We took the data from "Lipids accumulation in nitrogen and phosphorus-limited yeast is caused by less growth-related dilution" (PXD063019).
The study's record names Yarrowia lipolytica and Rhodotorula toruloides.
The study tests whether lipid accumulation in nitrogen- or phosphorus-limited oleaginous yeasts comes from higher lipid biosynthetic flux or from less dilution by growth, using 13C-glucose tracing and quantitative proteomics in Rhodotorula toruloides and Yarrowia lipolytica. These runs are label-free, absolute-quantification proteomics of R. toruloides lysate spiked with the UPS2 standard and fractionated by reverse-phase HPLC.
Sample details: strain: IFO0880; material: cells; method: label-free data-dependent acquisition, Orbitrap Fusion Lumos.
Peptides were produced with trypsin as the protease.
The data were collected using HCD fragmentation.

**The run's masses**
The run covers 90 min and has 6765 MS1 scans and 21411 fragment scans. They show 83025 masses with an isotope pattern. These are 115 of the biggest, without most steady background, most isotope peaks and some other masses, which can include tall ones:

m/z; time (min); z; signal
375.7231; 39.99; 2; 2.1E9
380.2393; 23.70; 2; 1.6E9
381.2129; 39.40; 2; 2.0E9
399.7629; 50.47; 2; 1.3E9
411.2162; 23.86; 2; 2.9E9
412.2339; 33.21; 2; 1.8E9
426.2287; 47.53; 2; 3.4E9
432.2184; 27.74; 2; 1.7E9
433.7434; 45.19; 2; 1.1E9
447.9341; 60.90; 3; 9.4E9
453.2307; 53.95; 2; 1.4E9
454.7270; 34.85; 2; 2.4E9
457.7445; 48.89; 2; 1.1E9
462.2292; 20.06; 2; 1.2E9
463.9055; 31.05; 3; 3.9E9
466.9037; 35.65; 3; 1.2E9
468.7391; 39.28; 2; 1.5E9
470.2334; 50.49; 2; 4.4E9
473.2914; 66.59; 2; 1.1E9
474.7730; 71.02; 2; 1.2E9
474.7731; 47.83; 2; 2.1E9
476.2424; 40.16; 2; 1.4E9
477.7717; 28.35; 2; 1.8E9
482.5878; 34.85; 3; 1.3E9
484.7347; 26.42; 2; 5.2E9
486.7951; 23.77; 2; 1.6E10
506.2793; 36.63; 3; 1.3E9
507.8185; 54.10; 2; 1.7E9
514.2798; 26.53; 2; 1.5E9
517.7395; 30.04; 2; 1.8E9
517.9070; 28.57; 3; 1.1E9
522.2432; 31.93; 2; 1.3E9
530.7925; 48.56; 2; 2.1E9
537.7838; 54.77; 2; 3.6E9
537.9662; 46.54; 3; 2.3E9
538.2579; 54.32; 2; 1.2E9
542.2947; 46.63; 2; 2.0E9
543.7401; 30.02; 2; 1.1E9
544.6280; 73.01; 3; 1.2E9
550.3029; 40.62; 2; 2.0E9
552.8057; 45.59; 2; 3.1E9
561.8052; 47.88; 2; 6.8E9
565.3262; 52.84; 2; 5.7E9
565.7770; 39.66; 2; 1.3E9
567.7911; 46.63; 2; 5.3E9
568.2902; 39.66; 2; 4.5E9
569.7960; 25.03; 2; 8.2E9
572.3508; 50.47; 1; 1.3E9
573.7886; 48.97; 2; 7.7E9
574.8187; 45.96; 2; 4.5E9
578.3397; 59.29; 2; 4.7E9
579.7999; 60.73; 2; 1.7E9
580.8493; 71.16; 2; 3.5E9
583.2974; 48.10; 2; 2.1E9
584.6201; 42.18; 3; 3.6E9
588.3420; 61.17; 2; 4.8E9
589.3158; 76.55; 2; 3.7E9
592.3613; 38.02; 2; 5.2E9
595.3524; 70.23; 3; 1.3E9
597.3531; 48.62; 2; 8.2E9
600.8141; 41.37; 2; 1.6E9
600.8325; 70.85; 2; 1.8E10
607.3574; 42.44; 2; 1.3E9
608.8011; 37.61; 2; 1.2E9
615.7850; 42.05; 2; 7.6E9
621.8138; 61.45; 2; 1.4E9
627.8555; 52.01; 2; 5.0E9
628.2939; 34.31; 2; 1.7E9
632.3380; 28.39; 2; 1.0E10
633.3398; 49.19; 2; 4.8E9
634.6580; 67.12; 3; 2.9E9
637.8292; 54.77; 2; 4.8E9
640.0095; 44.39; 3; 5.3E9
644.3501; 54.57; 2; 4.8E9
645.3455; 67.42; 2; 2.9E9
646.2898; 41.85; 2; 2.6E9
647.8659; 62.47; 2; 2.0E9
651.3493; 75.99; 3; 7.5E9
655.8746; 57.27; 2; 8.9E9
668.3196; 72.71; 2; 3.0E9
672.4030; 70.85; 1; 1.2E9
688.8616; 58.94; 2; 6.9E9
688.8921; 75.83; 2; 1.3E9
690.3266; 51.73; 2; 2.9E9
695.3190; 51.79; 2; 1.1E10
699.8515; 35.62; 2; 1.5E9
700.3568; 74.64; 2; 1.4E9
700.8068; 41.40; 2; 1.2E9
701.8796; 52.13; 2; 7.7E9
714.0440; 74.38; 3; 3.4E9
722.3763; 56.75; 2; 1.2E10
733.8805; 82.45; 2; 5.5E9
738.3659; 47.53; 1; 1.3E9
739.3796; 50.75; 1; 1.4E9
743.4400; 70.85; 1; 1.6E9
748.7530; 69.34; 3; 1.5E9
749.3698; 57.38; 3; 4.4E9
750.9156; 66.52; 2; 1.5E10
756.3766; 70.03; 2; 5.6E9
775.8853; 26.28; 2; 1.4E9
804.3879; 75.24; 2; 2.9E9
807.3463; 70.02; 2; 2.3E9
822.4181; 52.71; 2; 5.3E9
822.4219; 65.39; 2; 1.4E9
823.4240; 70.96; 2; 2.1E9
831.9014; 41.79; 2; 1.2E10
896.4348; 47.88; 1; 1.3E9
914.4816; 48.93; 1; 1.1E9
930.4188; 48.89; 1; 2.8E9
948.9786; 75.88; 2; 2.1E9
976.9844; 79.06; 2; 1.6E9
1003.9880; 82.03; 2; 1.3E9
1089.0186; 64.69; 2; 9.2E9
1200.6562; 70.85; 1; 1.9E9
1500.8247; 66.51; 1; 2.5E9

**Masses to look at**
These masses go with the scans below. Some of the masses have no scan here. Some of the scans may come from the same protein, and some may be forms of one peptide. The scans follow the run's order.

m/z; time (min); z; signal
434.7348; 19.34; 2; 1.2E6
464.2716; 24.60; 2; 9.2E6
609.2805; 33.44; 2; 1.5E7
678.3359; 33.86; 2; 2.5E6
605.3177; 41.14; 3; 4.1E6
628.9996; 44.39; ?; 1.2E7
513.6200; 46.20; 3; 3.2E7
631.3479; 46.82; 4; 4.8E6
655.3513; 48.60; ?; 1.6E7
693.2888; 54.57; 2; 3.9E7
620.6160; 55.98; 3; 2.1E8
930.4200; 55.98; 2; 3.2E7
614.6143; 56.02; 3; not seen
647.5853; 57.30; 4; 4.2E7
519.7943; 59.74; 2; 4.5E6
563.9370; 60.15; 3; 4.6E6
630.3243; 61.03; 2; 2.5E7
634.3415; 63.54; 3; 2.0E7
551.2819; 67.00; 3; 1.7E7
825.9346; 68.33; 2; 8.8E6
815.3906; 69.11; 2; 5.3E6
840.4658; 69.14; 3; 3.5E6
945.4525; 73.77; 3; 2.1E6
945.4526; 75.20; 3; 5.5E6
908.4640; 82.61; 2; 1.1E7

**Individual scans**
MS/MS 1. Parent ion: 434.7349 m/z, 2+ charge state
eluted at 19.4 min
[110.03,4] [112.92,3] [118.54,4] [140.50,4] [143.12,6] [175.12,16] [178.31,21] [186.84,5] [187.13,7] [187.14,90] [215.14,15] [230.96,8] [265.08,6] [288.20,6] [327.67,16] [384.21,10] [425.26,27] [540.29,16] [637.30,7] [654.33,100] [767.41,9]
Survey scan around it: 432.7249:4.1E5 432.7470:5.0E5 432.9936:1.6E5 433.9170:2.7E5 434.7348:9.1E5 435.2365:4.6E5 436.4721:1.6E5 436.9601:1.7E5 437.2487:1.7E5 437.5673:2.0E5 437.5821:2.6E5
Ions assigned:
  175.12 y(1) +R
  288.20 y(2) +L
  425.26 y(3) +H
  540.29 y(4) +D
  654.33 y(5) +N
  327.67 y(5)^2
  767.41 y(6) +L
  384.21 y(6)^2
  215.14 b(2) +TL
  637.30 y(5)-NH3
  187.14 a(2)
Call: TLNDHLR, 99%

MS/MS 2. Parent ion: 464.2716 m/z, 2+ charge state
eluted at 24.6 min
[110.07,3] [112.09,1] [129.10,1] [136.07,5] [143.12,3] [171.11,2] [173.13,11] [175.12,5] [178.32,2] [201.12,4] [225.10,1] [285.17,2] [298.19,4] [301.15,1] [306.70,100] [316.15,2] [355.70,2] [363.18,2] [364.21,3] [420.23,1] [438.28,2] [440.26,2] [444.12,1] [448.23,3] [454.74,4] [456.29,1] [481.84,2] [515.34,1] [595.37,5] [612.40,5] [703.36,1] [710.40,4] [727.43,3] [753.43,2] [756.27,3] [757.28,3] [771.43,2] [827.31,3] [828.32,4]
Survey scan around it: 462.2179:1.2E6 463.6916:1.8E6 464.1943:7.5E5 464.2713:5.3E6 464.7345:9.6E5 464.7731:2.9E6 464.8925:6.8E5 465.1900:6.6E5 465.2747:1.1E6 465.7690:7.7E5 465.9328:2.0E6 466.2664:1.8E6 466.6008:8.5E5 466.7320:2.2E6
Ions assigned:
  175.12 y(1) +R
  515.34 y(4) +ALR
  612.40 y(5) +P
  306.70 y(5)^2
  727.43 y(6) +D
  364.21 y(6)^2
  201.12 b(2) +SI
  316.15 b(3) +D
  753.43 b(7)
  595.37 y(5)-NH3
  298.19 y(5)-NH3^2
  710.40 y(6)-NH3
  355.70 y(6)-NH3^2
  173.13 a(2)
  438.28 int(PALR)
  112.09 immonium R-NH3
Call: SIDPALRR, 70% / TVDPRLAR, 15%
More than one peptide fits the precursor and some of the fragments.

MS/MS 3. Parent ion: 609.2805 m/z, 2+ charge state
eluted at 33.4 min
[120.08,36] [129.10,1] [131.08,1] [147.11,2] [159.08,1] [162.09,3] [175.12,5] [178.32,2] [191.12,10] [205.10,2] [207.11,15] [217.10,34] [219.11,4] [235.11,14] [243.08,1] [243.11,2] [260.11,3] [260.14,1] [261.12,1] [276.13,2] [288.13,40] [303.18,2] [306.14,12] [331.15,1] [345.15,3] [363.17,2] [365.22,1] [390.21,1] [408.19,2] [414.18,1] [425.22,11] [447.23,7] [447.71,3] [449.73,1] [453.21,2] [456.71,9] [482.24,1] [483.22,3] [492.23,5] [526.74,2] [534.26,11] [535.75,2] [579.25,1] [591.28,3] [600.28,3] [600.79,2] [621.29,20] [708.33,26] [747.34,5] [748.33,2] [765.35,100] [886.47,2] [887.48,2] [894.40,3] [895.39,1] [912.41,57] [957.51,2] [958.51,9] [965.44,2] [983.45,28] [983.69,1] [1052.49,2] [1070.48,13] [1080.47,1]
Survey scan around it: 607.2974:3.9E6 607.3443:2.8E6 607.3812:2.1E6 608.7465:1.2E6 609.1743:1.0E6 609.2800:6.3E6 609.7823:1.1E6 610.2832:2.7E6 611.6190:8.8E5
Ions assigned:
  175.12 y(1) +R
  303.18 y(2) +Q
  390.21 y(3) +S
  447.23 y(4) +G
  534.26 y(5) +S
  621.29 y(6) +S
  708.33 y(7) +S
  765.35 y(8) +G
  912.41 y(9) +F
  456.71 y(9)^2
  983.45 y(10) +A
  492.23 y(10)^2
  1070.48 y(11) +S
  535.75 y(11)^2
  235.11 b(2) +FS
  306.14 b(3) +A
  453.21 b(4) +F
  747.34 y(8)-H2O
  894.40 y(9)-H2O
  895.39 y(9)-NH3
  447.71 y(9)-H2O^2
  965.44 y(10)-H2O
  483.22 y(10)-H2O^2
  526.74 y(11)-H2O^2
  217.10 b(2)-H2O
  288.13 b(3)-H2O
  579.25 b(6)-H2O
  207.11 a(2)
  425.22 a(4)
  600.28 parent-H2O^2
  131.08 int(SA-CO)
  159.08 int(SA)
  191.12 int(AF-CO)
  205.10 int(FG)
  219.11 int(AF)
  276.13 int(AFG)
  363.17 int(SAFG)
  120.08 immonium F
Call: FSAFGSSSGSQR, 99%

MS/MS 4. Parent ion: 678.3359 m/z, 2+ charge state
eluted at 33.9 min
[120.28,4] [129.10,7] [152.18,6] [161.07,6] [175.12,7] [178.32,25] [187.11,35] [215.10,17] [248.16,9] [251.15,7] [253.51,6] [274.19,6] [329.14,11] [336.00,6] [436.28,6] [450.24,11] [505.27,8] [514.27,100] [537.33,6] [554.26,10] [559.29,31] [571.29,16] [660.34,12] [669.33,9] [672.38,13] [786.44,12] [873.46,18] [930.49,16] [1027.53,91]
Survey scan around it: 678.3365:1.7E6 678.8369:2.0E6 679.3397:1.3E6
Ions assigned:
  175.12 y(1) +R
  274.19 y(2) +V
  559.29 y(5) +GNN
  672.38 y(6) +L
  786.44 y(7) +N
  873.46 y(8) +S
  930.49 y(9) +G
  1027.53 y(10) +P
  514.27 y(10)^2
  571.29 y(11)^2 +N
  215.10 b(2) +DV
  329.14 b(3) +N
  505.27 y(10)-H2O^2
  187.11 a(2)
  669.33 parent-H2O^2
Call: DVNPGSNLGNNVR, 99%

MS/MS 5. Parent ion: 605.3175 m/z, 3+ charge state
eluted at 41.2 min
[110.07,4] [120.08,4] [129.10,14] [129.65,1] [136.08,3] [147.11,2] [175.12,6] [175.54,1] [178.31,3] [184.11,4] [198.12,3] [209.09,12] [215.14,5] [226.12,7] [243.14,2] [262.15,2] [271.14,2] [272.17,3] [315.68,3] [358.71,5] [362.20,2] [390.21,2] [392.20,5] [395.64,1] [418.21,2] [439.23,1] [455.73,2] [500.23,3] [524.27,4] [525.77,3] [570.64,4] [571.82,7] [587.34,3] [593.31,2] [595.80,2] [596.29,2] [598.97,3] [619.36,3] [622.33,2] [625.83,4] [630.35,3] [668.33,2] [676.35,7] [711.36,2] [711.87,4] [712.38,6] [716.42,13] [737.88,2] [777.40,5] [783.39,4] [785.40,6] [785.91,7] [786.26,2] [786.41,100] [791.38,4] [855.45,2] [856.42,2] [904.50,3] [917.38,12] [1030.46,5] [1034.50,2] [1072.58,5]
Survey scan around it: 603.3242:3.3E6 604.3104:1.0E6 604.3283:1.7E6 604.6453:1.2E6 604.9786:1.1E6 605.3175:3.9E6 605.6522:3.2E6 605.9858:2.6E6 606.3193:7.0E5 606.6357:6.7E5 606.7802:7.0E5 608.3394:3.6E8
Ions assigned:
  175.12 y(1) +R
  619.36 y(5)
  716.42 y(6) +P
  358.71 y(6)^2
  904.50 y(8) +ST
  1072.58 y(10) +PA
  737.88 y(13)^2 +MRD
  786.41 y(14)^2 +P
  455.73 b(8)^2
  777.40 y(14)-H2O^2
  226.12 b(2)-NH3
  500.23 int(PMRD)
Call: NKPMRDPASTPSMLIR, 90%

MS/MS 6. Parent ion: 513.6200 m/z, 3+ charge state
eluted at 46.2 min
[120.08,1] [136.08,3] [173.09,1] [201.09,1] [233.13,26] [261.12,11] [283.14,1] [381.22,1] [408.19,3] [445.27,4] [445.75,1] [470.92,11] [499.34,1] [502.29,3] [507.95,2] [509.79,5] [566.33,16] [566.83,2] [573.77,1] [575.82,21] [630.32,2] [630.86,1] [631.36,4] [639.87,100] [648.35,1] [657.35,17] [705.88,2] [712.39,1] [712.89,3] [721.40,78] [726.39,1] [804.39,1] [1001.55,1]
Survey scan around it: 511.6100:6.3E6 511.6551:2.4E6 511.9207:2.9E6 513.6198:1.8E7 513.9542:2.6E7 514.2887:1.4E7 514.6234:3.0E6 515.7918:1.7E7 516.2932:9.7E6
Ions assigned:
  499.34 y(4)
  445.27 y(7)^2 +AYR
  509.79 y(8)^2 +E
  566.33 y(9)^2 +L
  639.87 y(10)^2 +F
  721.40 y(11)^2 +Y
  261.12 b(2) +PY
  408.19 b(3) +F
  1001.55 y(8)-NH3
  631.36 y(10)-NH3^2
  712.39 y(11)-H2O^2
  712.89 y(11)-NH3^2
  233.13 a(2)
  507.95 parent-NH3^3
  173.09 int(EA-CO)
  201.09 int(EA)
  120.08 immonium F
  136.08 immonium Y
Call: PYFLEAYRPVRK, 99%

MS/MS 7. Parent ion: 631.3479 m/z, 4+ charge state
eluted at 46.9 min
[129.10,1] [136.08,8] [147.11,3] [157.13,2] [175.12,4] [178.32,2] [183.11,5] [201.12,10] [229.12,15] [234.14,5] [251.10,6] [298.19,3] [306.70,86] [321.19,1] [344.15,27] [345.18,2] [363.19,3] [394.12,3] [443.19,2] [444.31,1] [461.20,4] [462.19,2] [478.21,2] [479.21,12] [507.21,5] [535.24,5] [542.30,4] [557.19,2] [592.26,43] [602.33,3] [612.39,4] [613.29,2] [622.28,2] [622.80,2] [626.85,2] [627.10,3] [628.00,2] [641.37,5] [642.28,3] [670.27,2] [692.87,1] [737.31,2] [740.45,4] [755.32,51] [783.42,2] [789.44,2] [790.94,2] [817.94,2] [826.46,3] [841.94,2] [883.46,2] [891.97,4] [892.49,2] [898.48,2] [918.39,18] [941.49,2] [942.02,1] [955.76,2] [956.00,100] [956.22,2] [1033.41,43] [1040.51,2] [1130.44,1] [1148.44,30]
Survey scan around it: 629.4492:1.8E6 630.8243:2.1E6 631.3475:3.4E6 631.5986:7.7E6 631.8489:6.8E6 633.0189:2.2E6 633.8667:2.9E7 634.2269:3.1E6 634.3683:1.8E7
Ions assigned:
  175.12 y(1) +R
  444.31 y(3) +LR
  612.39 y(5) +PA
  306.70 y(5)^2
  790.94 y(14)^2
  826.46 y(15)^2 +A
  891.97 y(16)^2 +M
  941.49 y(17)^2 +V
  628.00 y(17)^3
  542.30 b(5)
  641.37 b(6) +V
  321.19 b(6)^2
  740.45 b(7) +V
  692.87 b(13)^2
  841.94 b(16)^2 +PNS
  898.48 b(17)^2 +I
  956.00 b(18)^2 +D
  783.42 b(22)^3
  298.19 y(5)-NH3^2
  817.94 y(15)-NH3^2
  883.46 y(16)-NH3^2
  626.85 parent-H2O^4
  627.10 parent-NH3^4
  183.11 int(SI-H2O)
  201.12 int(SI)
  229.12 int(ID)
Call: ARSNIVVMAATNRPNSIDPALRR, 99%

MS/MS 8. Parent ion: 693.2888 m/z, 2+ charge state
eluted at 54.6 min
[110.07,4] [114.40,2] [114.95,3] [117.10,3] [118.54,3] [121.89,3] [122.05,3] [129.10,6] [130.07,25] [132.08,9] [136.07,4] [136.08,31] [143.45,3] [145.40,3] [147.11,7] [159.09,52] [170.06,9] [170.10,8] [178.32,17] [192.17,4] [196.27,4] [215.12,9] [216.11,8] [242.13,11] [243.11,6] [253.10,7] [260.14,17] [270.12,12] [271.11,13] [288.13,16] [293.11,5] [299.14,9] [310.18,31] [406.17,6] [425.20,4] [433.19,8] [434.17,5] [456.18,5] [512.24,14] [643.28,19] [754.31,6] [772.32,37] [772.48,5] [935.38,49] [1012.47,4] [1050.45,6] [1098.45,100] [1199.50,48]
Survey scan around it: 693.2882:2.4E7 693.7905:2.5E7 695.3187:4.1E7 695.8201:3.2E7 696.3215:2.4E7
Ions assigned:
  147.11 y(1) +K
  310.18 y(2) +Y
  425.20 y(3) +D
  512.24 y(4) +S
  643.28 y(5) +M
  772.32 y(6) +E
  935.38 y(7) +Y
  1098.45 y(8) +Y
  1199.50 y(9) +T
  288.13 b(2) +WT
  129.10 y(1)-H2O
  754.31 y(6)-H2O
  270.12 b(2)-H2O
  433.19 b(3)-H2O
  260.14 a(2)
  293.11 int(YE)
  456.18 int(YYE)
  136.08 immonium Y
  159.09 immonium W
Call: WTYYEMSDYK, 99%

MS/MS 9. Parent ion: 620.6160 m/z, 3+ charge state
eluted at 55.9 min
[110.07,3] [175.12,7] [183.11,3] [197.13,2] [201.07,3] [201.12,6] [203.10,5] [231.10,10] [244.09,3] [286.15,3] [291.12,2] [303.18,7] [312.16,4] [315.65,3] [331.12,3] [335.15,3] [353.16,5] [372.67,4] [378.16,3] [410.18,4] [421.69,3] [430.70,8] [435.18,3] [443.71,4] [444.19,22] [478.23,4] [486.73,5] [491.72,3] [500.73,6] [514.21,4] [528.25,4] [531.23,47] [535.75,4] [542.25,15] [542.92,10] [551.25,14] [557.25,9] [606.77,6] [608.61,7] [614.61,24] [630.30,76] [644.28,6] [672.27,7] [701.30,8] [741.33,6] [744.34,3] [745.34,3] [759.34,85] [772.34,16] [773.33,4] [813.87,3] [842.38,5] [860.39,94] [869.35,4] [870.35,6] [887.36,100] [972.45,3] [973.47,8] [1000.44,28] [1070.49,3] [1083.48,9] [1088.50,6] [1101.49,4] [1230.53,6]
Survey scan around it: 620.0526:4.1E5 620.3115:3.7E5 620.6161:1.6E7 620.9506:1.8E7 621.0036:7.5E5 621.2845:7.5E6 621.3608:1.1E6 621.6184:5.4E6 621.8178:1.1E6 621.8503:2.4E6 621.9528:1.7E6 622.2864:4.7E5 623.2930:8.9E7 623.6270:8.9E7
Ions assigned:
  175.12 y(1) +R
  303.18 y(2) +Q
  531.23 y(3) +C(+125.05)
  630.30 y(4) +V
  315.65 y(4)^2
  759.34 y(5) +E
  860.39 y(6) +T
  430.70 y(6)^2
  973.47 y(7) +L
  1088.50 y(8) +D
  353.16 b(3) +NTH
  410.18 b(4) +G
  557.25 b(5) +F
  644.28 b(6) +S
  701.30 b(7) +G
  772.34 b(8) +A
  887.36 b(9) +D
  444.19 b(9)^2
  1000.44 b(10) +L
  500.73 b(10)^2
  1101.49 b(11) +T
  551.25 b(11)^2
  1230.53 b(12) +E
  286.15 y(2)-NH3
  514.21 y(3)-NH3
  741.33 y(5)-H2O
  842.38 y(6)-H2O
  421.69 y(6)-H2O^2
  1070.49 y(8)-H2O
  535.75 y(8)-H2O^2
  745.34 y(13)-H2O^2
  813.87 y(14)-H2O^2
  335.15 b(3)-H2O
  378.16 b(8)-NH3^2
  869.35 b(9)-H2O
  435.18 b(9)-H2O^2
  491.72 b(10)-H2O^2
  1083.48 b(11)-H2O
  542.25 b(11)-H2O^2
  606.77 b(12)-H2O^2
  744.34 a(8)
  972.45 a(10)
  614.61 parent-H2O^3
  203.10 int(TE-CO)
  231.10 int(TE)
  244.09 int(GAD)
  331.12 int(SGAD)
  110.07 immonium H
Call: NTHGFSGADLTEVC(+125.05)QR, 99%

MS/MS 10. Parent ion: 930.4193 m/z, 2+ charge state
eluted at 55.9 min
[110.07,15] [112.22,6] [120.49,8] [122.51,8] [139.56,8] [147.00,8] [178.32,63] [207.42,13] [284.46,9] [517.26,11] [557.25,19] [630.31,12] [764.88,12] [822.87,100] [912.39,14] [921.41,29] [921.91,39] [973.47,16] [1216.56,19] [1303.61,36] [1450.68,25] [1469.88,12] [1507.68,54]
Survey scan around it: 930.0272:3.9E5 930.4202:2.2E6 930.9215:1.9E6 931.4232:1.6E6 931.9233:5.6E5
The same neutral mass as scan 9, at another charge and at about the same time. The peaks in common include scan 9's b(5), y(4) and y(7).
Ions assigned:
  630.31 y(4)
  973.47 y(7) +LTE
  1216.56 y(10) +GAD
  1303.61 y(11) +S
  1450.68 y(12) +F
  1507.68 y(13) +G
  822.87 y(14)^2 +H
  557.25 b(5)
  921.41 parent-H2O^2
  921.91 parent-NH3^2
  110.07 immonium H
Call: NTHGFSGADLTEVC(+125.05)QR, 90%

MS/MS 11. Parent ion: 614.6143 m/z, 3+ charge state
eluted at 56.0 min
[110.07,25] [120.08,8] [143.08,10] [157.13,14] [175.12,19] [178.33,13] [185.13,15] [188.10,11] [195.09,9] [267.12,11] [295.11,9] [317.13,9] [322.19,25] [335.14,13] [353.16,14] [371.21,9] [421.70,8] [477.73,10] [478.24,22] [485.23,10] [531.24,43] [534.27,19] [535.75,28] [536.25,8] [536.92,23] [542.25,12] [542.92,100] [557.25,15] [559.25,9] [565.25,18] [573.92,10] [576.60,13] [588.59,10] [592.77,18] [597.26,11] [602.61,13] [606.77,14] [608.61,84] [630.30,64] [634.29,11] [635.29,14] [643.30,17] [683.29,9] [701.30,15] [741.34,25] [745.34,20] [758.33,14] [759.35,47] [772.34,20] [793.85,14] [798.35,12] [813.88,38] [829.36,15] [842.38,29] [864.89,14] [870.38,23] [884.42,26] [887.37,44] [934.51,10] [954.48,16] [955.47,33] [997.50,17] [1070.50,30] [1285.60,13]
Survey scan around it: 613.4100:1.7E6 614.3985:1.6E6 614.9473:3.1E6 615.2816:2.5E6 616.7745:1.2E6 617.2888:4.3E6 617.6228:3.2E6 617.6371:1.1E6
Compared with scan 10, the neutral mass is about 18.00 Da lighter. Recurring here: that scan's b(5) and y(4). Moved by the same mass, divided by the ion's charge: that scan's y(7) to 955.47, y(11) to 1285.60, y(14)^2 to 813.88.
Ions assigned:
  175.12 y(1) +R
  531.24 y(3) +C(+125.05)Q
  630.30 y(4) +V
  759.35 y(5) +E
  842.38 y(6) +T(-18.01)
  421.70 y(6)^2
  955.47 y(7) +L
  478.24 y(7)^2
  1070.50 y(8) +D
  535.75 y(8)^2
  1285.60 y(11) +SGA
  643.30 y(11)^2
  745.34 y(13)^2 +GF
  813.88 y(14)^2 +H
  542.92 y(14)^3
  576.60 y(15)^3 +T
  353.16 b(3) +NTH
  557.25 b(5) +GF
  701.30 b(7) +SG
  772.34 b(8) +A
  887.37 b(9) +D
  542.25 b(11)^2 +LT(-18.01)
  606.77 b(12)^2 +E
  741.34 y(5)-H2O
  634.29 y(11)-H2O^2
  335.14 b(3)-H2O
  683.29 b(7)-H2O
  188.10 a(2)
  608.61 parent-H2O^3
  195.09 int(HG)
  110.07 immonium H
  120.08 immonium F
Call: NTHGFSGADLT(-18.01)EVC(+125.05)QR, 90%

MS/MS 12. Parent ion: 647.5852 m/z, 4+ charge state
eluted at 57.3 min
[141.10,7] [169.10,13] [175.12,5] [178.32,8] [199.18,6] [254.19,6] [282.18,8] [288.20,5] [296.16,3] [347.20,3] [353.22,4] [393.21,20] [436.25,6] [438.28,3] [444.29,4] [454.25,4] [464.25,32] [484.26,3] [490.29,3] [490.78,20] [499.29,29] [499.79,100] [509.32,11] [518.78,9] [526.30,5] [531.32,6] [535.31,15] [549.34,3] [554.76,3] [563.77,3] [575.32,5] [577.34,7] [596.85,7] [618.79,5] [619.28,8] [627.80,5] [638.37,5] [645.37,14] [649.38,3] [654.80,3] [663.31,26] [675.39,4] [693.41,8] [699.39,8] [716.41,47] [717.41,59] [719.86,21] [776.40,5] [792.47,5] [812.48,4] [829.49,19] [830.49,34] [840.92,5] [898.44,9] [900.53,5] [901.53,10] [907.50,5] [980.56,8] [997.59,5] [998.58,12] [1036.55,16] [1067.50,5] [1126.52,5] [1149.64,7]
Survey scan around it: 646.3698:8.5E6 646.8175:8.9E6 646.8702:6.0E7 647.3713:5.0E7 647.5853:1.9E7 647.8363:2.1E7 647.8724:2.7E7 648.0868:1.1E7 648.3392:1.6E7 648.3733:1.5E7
Ions assigned:
  175.12 y(1) +R
  347.20 y(3) +TA
  484.26 y(4) +H
  1126.52 y(9)
  563.77 y(9)^2
  627.80 y(10)^2 +Q
  663.31 y(11)^2 +A
  719.86 y(12)^2 +L
  776.40 y(13)^2 +L
  840.92 y(14)^2 +E
  898.44 y(15)^2 +D
  438.28 b(4)
  509.32 b(5) +A
  693.41 b(7) +PS
  792.47 b(8) +V
  907.50 b(9) +D
  454.25 b(9)^2
  1036.55 b(10) +E
  518.78 b(10)^2
  1149.64 b(11) +L
  575.32 b(11)^2
  554.76 y(9)-H2O^2
  618.79 y(10)-H2O^2
  619.28 y(10)-NH3^2
  654.80 y(11)-NH3^2
  675.39 b(7)-H2O
  282.18 int(PAL)
  353.22 int(PALA)
Call: RPALAPSVDELLAQQQEQEHTAR, 99%

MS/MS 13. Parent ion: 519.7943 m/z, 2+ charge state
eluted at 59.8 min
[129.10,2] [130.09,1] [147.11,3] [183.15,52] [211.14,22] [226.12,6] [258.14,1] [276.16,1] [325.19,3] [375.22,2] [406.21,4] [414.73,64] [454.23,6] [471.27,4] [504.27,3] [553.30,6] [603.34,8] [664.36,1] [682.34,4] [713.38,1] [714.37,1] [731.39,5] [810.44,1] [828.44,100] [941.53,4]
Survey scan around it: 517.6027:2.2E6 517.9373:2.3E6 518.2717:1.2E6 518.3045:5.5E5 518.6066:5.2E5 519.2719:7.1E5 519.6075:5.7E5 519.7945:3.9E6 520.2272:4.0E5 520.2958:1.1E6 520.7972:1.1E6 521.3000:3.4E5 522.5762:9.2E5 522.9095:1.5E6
Ions assigned:
  147.11 y(1) +K
  276.16 y(2) +E
  731.39 y(6)
  828.44 y(7) +P
  414.73 y(7)^2
  211.14 b(2) +LP
  129.10 y(1)-H2O
  130.09 y(1)-NH3
  258.14 y(2)-H2O
  713.38 y(6)-H2O
  714.37 y(6)-NH3
  810.44 y(7)-H2O
  406.21 y(7)-NH3^2
  183.15 a(2)
  553.30 int(PTKPE)
  682.34 int(PTKPEE)
Call: LPPTKPEEK, 55% / LPTPKPEEK, 15%
The peaks leave doubt about the order of one residue pair.

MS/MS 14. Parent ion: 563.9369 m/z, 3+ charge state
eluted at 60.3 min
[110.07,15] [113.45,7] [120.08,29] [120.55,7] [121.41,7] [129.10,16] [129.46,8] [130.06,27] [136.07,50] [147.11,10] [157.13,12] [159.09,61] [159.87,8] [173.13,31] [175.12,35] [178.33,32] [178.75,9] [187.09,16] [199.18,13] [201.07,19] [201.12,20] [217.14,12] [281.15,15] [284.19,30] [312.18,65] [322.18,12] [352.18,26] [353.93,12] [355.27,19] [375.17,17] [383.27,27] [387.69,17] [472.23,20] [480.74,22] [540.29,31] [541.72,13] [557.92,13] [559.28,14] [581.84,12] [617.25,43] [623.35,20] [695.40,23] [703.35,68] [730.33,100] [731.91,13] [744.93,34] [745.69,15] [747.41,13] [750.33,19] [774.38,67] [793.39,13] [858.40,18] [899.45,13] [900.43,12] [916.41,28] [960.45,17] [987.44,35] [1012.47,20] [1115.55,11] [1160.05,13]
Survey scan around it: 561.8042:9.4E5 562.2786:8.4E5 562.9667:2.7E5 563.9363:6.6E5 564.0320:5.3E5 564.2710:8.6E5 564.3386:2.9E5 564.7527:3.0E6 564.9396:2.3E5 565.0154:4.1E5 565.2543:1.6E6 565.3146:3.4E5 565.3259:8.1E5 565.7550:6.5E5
Ions assigned:
  175.12 y(1) +R
  312.18 y(2) +H
  540.29 y(4) +LD
  703.35 y(5) +Y
  352.18 y(5)^2
  774.38 y(6) +A
  387.69 y(6)^2
  480.74 y(7)^2 +W
  617.25 b(5)
  730.33 b(6) +I
  916.41 b(7) +W
  987.44 b(8) +A
  472.23 y(7)-NH3^2
  110.07 immonium H
  136.07 immonium Y
  159.09 immonium W
Call: ERSDEIWAYLDHR, 99%

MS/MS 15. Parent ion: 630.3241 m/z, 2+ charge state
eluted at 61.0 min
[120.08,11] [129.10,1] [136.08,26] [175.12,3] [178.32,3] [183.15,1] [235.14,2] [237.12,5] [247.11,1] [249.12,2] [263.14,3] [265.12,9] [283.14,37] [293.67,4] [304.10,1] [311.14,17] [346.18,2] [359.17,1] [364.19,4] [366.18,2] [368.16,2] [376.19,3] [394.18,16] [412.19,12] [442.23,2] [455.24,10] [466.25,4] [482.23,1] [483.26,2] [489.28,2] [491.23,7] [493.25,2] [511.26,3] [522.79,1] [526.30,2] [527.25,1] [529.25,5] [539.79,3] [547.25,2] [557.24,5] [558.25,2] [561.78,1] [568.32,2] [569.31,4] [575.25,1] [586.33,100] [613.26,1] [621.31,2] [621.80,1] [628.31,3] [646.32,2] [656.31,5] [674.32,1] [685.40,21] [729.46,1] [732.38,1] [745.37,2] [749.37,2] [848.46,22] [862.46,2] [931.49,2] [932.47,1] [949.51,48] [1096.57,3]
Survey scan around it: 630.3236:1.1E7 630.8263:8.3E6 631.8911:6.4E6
Ions assigned:
  175.12 y(1) +R
  376.19 y(4) +GSG
  489.28 y(5) +L
  586.33 y(6) +P
  293.67 y(6)^2
  685.40 y(7) +V
  848.46 y(8) +Y
  949.51 y(9) +T
  1096.57 y(10) +F
  311.14 b(2) +YF
  412.19 b(3) +T
  575.25 b(4) +Y
  674.32 b(5) +V
  359.17 y(4)-NH3
  568.32 y(6)-H2O
  569.31 y(6)-NH3
  539.79 y(10)-H2O^2
  394.18 b(3)-H2O
  557.24 b(4)-H2O
  656.31 b(5)-H2O
  283.14 a(2)
  547.25 a(4)
  646.32 a(5)
  235.14 int(YV-CO)
  237.12 int(TY-CO)
  247.11 int(TY-H2O)
  249.12 int(FT)
  263.14 int(YV)
  265.12 int(TY)
  346.18 int(TYV-H2O)
  364.19 int(TYV)
  511.26 int(FTYV)
  120.08 immonium F
  136.08 immonium Y
Call: YFTYVPLGSGR, 99%

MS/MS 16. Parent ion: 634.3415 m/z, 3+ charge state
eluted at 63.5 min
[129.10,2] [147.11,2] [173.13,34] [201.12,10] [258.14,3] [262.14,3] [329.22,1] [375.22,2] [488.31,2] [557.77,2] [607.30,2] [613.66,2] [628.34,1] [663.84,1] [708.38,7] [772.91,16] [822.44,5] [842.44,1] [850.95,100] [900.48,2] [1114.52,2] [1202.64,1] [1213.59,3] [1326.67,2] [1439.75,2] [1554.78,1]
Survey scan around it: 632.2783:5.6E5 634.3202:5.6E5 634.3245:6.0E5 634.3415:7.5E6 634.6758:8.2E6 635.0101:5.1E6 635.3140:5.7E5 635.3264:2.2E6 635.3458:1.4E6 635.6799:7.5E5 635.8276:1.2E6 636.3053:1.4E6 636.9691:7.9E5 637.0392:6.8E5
Ions assigned:
  147.11 y(1) +K
  262.14 y(2) +D
  375.22 y(3) +L
  488.31 y(4) +L
  1202.64 y(11)
  708.38 y(13)^2 +GR
  772.91 y(14)^2 +E
  822.44 y(15)^2 +V
  850.95 y(16)^2 +G
  900.48 y(17)^2 +V
  201.12 b(2) +TV
  258.14 b(3) +G
  129.10 y(1)-H2O
  842.44 y(16)-NH3^2
  173.13 a(2)
  628.34 parent-H2O^3
Call: TVGVEGRPEGNFAVLLDK, 99%

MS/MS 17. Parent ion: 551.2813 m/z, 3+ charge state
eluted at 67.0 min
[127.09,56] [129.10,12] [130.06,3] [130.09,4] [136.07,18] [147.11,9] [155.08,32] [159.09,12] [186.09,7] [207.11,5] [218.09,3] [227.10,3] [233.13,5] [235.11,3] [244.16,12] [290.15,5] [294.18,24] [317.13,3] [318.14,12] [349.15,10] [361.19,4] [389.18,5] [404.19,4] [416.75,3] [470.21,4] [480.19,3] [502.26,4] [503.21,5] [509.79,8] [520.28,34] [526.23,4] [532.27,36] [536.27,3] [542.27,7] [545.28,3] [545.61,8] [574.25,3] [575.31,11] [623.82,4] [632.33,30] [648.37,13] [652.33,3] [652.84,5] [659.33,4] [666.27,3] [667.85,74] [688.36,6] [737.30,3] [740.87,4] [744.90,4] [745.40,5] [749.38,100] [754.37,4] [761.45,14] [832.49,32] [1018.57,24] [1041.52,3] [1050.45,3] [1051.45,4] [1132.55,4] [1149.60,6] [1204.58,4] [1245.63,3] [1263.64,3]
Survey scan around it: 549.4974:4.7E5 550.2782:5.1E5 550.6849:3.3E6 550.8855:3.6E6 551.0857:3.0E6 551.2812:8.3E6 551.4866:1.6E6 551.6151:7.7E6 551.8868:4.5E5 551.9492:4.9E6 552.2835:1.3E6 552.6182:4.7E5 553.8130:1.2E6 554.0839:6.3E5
Ions assigned:
  147.11 y(1) +K
  294.18 y(2) +F
  520.28 y(4) +PE
  648.37 y(5) +K
  761.45 y(6) +L
  832.49 y(7) +A
  416.75 y(7)^2
  1018.57 y(8) +W
  509.79 y(8)^2
  1149.60 y(9) +M
  575.31 y(9)^2
  1263.64 y(10) +N
  632.33 y(10)^2
  667.85 y(11)^2 +A
  749.38 y(12)^2 +Y
  532.27 y(13)^3 +P
  155.08 b(2) +GP
  318.14 b(3) +Y
  389.18 b(4) +A
  1132.55 b(10)
  129.10 y(1)-H2O
  130.09 y(1)-NH3
  502.26 y(4)-H2O
  1245.63 y(10)-H2O
  623.82 y(10)-NH3^2
  659.33 y(11)-NH3^2
  740.87 y(12)-NH3^2
  127.09 a(2)
  290.15 a(3)
  361.19 a(4)
  545.28 parent-H2O^3
  545.61 parent-NH3^3
  186.09 int(AN)
  207.11 int(YA-CO)
  227.10 int(PE)
  235.11 int(YA)
  317.13 int(ANM)
  349.15 int(YAN)
  136.07 immonium Y
  159.09 immonium W
Call: GPYANMWALKPEFK, 99%

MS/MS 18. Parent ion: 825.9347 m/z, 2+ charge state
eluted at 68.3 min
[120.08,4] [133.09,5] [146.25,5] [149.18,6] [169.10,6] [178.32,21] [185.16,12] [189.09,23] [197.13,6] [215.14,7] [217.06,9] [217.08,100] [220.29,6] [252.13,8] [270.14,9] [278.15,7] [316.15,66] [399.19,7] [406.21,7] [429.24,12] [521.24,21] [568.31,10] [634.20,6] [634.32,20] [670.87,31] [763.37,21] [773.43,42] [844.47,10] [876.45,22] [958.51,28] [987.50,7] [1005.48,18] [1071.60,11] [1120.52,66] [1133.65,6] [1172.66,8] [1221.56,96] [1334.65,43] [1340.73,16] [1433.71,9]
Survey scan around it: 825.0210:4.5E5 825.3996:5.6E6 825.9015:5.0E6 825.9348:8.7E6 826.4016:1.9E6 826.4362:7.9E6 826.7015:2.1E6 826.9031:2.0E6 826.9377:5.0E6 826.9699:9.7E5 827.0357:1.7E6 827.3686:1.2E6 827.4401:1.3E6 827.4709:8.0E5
Ions assigned:
  773.43 y(7)
  844.47 y(8) +A
  958.51 y(9) +N
  1071.60 y(10) +I
  1340.73 y(13) +PAT
  670.87 y(13)^2
  120.08 immonium F
Call: FYPATINAPPSAFVR, 90%
Probably mixed in: SEVLTDELELDQMK, charge 2, m/z 825.40; its peaks: b(2) 217.08, y(2) 278.15, b(3) 316.15, y(3) 406.21, b(4) 429.24, y(4) 521.24, y(5) 634.32, y(6) 763.37, y(7) 876.45, y(9) 1120.52, y(10) 1221.56, y(11) 1334.65, y(12) 1433.71

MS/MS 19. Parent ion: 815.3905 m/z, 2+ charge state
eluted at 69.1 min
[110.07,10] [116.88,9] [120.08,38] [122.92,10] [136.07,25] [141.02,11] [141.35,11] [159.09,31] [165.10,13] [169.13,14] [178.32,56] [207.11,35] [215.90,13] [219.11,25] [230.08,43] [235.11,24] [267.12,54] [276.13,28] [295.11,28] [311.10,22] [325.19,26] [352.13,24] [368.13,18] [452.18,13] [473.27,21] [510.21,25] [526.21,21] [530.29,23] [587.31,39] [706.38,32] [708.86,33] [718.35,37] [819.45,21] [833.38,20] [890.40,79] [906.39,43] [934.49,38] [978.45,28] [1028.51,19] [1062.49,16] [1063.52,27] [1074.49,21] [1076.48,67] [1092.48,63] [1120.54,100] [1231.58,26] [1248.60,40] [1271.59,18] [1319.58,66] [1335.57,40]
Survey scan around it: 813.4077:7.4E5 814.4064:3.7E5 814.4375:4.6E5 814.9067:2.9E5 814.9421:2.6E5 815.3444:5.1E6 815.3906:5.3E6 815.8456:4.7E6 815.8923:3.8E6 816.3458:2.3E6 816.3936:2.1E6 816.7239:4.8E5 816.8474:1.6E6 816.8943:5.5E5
Ions assigned:
  706.38 y(6)
  819.45 y(7) +L
  934.49 y(8) +D
  1063.52 y(9) +E
  1120.54 y(10) +G
  1248.60 y(11) +Q
  235.11 b(2) +SF
  473.27 y(4)-NH3
  1231.58 y(11)-NH3
  906.39 b(8)-H2O
  207.11 a(2)
  120.08 immonium F
Call: SFFQGEDLSETLTR, 99%

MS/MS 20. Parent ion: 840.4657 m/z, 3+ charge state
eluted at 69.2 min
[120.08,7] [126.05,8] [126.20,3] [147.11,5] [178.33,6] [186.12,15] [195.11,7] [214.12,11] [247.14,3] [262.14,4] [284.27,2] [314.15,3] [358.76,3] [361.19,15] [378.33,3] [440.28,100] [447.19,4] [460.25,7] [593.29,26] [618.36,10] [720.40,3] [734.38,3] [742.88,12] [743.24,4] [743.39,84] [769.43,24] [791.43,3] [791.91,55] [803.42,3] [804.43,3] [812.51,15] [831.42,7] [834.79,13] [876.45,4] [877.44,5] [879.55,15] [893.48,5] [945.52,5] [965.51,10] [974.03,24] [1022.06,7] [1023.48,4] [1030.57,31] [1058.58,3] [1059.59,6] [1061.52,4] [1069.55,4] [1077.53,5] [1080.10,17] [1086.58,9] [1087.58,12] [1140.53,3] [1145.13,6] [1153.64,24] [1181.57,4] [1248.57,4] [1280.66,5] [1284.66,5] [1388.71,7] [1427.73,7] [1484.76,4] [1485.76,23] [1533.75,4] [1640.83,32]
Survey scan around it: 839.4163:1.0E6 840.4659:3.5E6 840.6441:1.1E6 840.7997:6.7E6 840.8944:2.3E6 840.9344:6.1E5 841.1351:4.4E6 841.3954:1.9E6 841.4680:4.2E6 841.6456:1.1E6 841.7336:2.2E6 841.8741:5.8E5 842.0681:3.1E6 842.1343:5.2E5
Ions assigned:
  879.55 y(8)
  440.28 y(8)^2
  618.36 y(11)^2 +QID
  945.52 y(17)^2
  974.03 y(18)^2 +G
  1030.57 y(19)^2 +I
  1080.10 y(20)^2 +V
  720.40 y(20)^3
  1153.64 y(21)^2 +F
  769.43 y(21)^3
  214.12 b(2) +NV
  361.19 b(3) +F
  460.25 b(4) +V
  1284.66 b(12)
  1640.83 b(15) +QID
  965.51 y(18)-NH3^2
  1022.06 y(19)-NH3^2
  1145.13 y(21)-NH3^2
  1087.58 b(20)-NH3^2
  186.12 a(2)
  834.79 parent-NH3^3
  247.14 int(VF)
  120.08 immonium F
Call: NVFVIGATNRPDQIDPALLRPGR, 90%

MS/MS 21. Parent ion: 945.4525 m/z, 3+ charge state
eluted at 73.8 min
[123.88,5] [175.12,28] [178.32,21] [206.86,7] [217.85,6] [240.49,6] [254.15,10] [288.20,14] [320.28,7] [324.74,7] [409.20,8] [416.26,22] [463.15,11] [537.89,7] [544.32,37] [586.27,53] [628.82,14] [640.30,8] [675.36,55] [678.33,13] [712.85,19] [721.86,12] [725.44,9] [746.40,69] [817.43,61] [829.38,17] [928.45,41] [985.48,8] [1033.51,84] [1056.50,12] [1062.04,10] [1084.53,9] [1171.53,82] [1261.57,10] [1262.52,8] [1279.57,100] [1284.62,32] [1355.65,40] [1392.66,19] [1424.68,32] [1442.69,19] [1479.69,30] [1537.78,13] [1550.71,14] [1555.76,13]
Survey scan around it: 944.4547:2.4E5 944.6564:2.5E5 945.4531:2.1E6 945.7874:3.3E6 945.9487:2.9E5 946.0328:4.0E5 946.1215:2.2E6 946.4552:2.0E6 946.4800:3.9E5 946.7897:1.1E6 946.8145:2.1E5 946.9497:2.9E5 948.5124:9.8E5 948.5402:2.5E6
Ions assigned:
  175.12 y(1) +R
  288.20 y(2) +I
  416.26 y(3) +Q
  544.32 y(4) +Q
  829.38 b(8)
  928.45 b(9) +V
  985.48 b(10) +G
  1056.50 b(11) +A
  1171.53 b(12) +D
  586.27 b(12)^2
  1284.62 b(13) +I
  1355.65 b(14) +A
  678.33 b(14)^2
  1442.69 b(15) +S
  1555.76 b(16) +L
  1424.68 b(15)-H2O
  712.85 b(15)-H2O^2
  1537.78 b(16)-H2O
Call: IAADTHGYVGADIASLC(+125.05)SEAAM(+15.99)QQIR picked at isotope +2, 99%

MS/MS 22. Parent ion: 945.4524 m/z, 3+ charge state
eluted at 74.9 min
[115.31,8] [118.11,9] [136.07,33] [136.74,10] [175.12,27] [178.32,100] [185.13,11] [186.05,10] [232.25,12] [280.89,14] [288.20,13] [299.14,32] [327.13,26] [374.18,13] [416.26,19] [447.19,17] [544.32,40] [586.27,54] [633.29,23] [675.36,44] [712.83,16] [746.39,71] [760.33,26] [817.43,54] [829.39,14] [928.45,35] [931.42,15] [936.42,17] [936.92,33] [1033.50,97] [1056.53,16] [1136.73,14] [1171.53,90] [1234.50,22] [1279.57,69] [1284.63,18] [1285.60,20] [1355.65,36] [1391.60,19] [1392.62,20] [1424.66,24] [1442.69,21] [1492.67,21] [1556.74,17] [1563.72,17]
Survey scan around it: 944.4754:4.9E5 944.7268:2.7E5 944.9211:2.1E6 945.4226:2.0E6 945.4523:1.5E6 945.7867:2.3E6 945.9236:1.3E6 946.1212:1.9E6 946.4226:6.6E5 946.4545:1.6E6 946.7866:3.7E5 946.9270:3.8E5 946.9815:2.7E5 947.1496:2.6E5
Ions assigned:
  175.12 y(1) +R
  288.20 y(2) +I
  416.26 y(3) +Q
  544.32 y(4) +Q
  185.13 b(2) +IA
  829.39 b(8)
  928.45 b(9) +V
  1171.53 b(12) +GAD
  586.27 b(12)^2
  1284.63 b(13) +I
  1355.65 b(14) +A
  1442.69 b(15) +S
  1424.66 b(15)-H2O
  712.83 b(15)-H2O^2
  136.07 immonium Y
Call: IAADTHGYVGADIASLC(+125.05)SEAAM(+15.99)QQIR picked at isotope +2, 85%

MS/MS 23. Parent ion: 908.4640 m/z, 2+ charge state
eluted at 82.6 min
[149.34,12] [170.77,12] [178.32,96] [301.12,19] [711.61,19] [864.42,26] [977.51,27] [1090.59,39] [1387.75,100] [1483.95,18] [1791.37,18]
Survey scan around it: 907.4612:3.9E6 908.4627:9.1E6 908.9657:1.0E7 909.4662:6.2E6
Ions assigned:
  864.42 y(7)
  977.51 y(8) +I
  1090.59 y(9) +L
  1387.75 y(12) +PTV
  301.12 b(3) +ADN
Call: ADNQPTVLIQVFEGER, 90%

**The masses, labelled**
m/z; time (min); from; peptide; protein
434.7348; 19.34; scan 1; TLNDHLR; Transcription initiation factor IIF subunit beta (A0A0K3CLB1)
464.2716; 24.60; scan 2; SIDPALRR (uncertain); RHTO0S01e14246g1_1 (A0A061AEV6), if the peptide is right
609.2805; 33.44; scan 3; FSAFGSSSGSQR; Uncharacterized protein (A0A0K3CE51)
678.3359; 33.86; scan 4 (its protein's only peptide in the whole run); DVNPGSNLGNNVR; RHTO0S12e04104g1_1 (A0A061B910) (rests on one peptide)
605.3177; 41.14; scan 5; NKPMRDPASTPSMLIR; Uncharacterized protein (A0A0K3CE51)
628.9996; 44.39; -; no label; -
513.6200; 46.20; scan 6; PYFLEAYRPVRK; RHTO0S01e14246g1_1 (A0A061AEV6)
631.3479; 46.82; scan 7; ARSNIVVMAATNRPNSIDPALRR; RHTO0S01e14246g1_1 (A0A061AEV6)
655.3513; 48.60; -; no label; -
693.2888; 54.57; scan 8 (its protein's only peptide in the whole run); WTYYEMSDYK; BY PROTMAP: gi|472581860|gb|EMS19575.1| long-chain acyl-CoA synthetase [Rhodosporidium toruloides NP11] gi|647402599|emb|CDR48832.1| RHTO0S20e02344g1_1 [Rhodosporidium toruloides] (A0A0K3CPQ0) (rests on one peptide)
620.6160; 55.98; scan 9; NTHGFSGADLTEVC(+125.05)QR; RHTO0S01e14246g1_1 (A0A061AEV6)
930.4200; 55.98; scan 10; NTHGFSGADLTEVC(+125.05)QR; RHTO0S01e14246g1_1 (A0A061AEV6)
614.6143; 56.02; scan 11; NTHGFSGADLT(-18.01)EVC(+125.05)QR; RHTO0S01e14246g1_1 (A0A061AEV6)
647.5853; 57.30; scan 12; RPALAPSVDELLAQQQEQEHTAR; Uncharacterized protein (A0A0K3CE51)
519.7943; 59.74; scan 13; LPPTKPEEK (uncertain); -
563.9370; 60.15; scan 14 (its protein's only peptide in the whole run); ERSDEIWAYLDHR; glutathione-specific gamma-glutamylcyclotransferase (A0A2S9ZW84) (rests on one peptide)
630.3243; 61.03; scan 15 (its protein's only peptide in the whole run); YFTYVPLGSGR; Proteophosphoglycan ppg4 (A0A2T0A629) (rests on one peptide)
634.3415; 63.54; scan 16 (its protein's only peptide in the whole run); TVGVEGRPEGNFAVLLDK; ATP synthase mitochondrial F1 complex assembly factor 2 (A0A2T0A6U4) (rests on one peptide)
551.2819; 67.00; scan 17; GPYANMWALKPEFK; Transcription initiation factor IIF subunit beta (A0A0K3CLB1)
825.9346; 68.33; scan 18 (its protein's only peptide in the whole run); FYPATINAPPSAFVR; Bulb-type lectin domain-containing protein (A0A2T0AF01) (rests on one peptide)
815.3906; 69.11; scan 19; SFFQGEDLSETLTR; non-chaperonin molecular chaperone ATPase (A0A0K3C4V2)
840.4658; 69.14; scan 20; NVFVIGATNRPDQIDPALLRPGR; RHTO0S01e14246g1_1 (A0A061AEV6)
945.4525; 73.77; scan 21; IAADTHGYVGADIASLC(+125.05)SEAAM(+15.99)QQIR picked at isotope +2; RHTO0S01e14246g1_1 (A0A061AEV6)
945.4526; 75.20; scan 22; IAADTHGYVGADIASLC(+125.05)SEAAM(+15.99)QQIR picked at isotope +2; RHTO0S01e14246g1_1 (A0A061AEV6)
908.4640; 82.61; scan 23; ADNQPTVLIQVFEGER; non-chaperonin molecular chaperone ATPase (A0A0K3C4V2)

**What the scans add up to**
- Scans 1 and 17: 2 peptides of Transcription initiation factor IIF subunit beta (FGENESH: predicted gene_10.180, A0A0K3CLB1). These scans cover residues 300-306 and 326-339 of its 409 residues.
- Scans 3, 5 and 12: 3 peptides of Uncharacterized protein (FGENESH: predicted gene_2.486, A0A0K3CE51). These scans cover residues 1071-1086, 1474-1485 and 1574-1596 of its 1763 residues.
- Scans 6, 7, 9, 10, 11, 20, 21 and 22: 5 peptides of RHTO0S01e14246g1_1 (RHTO0S_01e14246g, A0A061AEV6). These scans cover residues 139-150, 339-361, 401-426, 619-641 and 681-696 of its 823 residues. Scan 2 may belong here too.
- Scans 19 and 23: 2 peptides of non-chaperonin molecular chaperone ATPase (FGENESH: predicted gene_1.540, A0A0K3C4V2). These scans cover residues 314-327 and 458-473 of its 658 residues.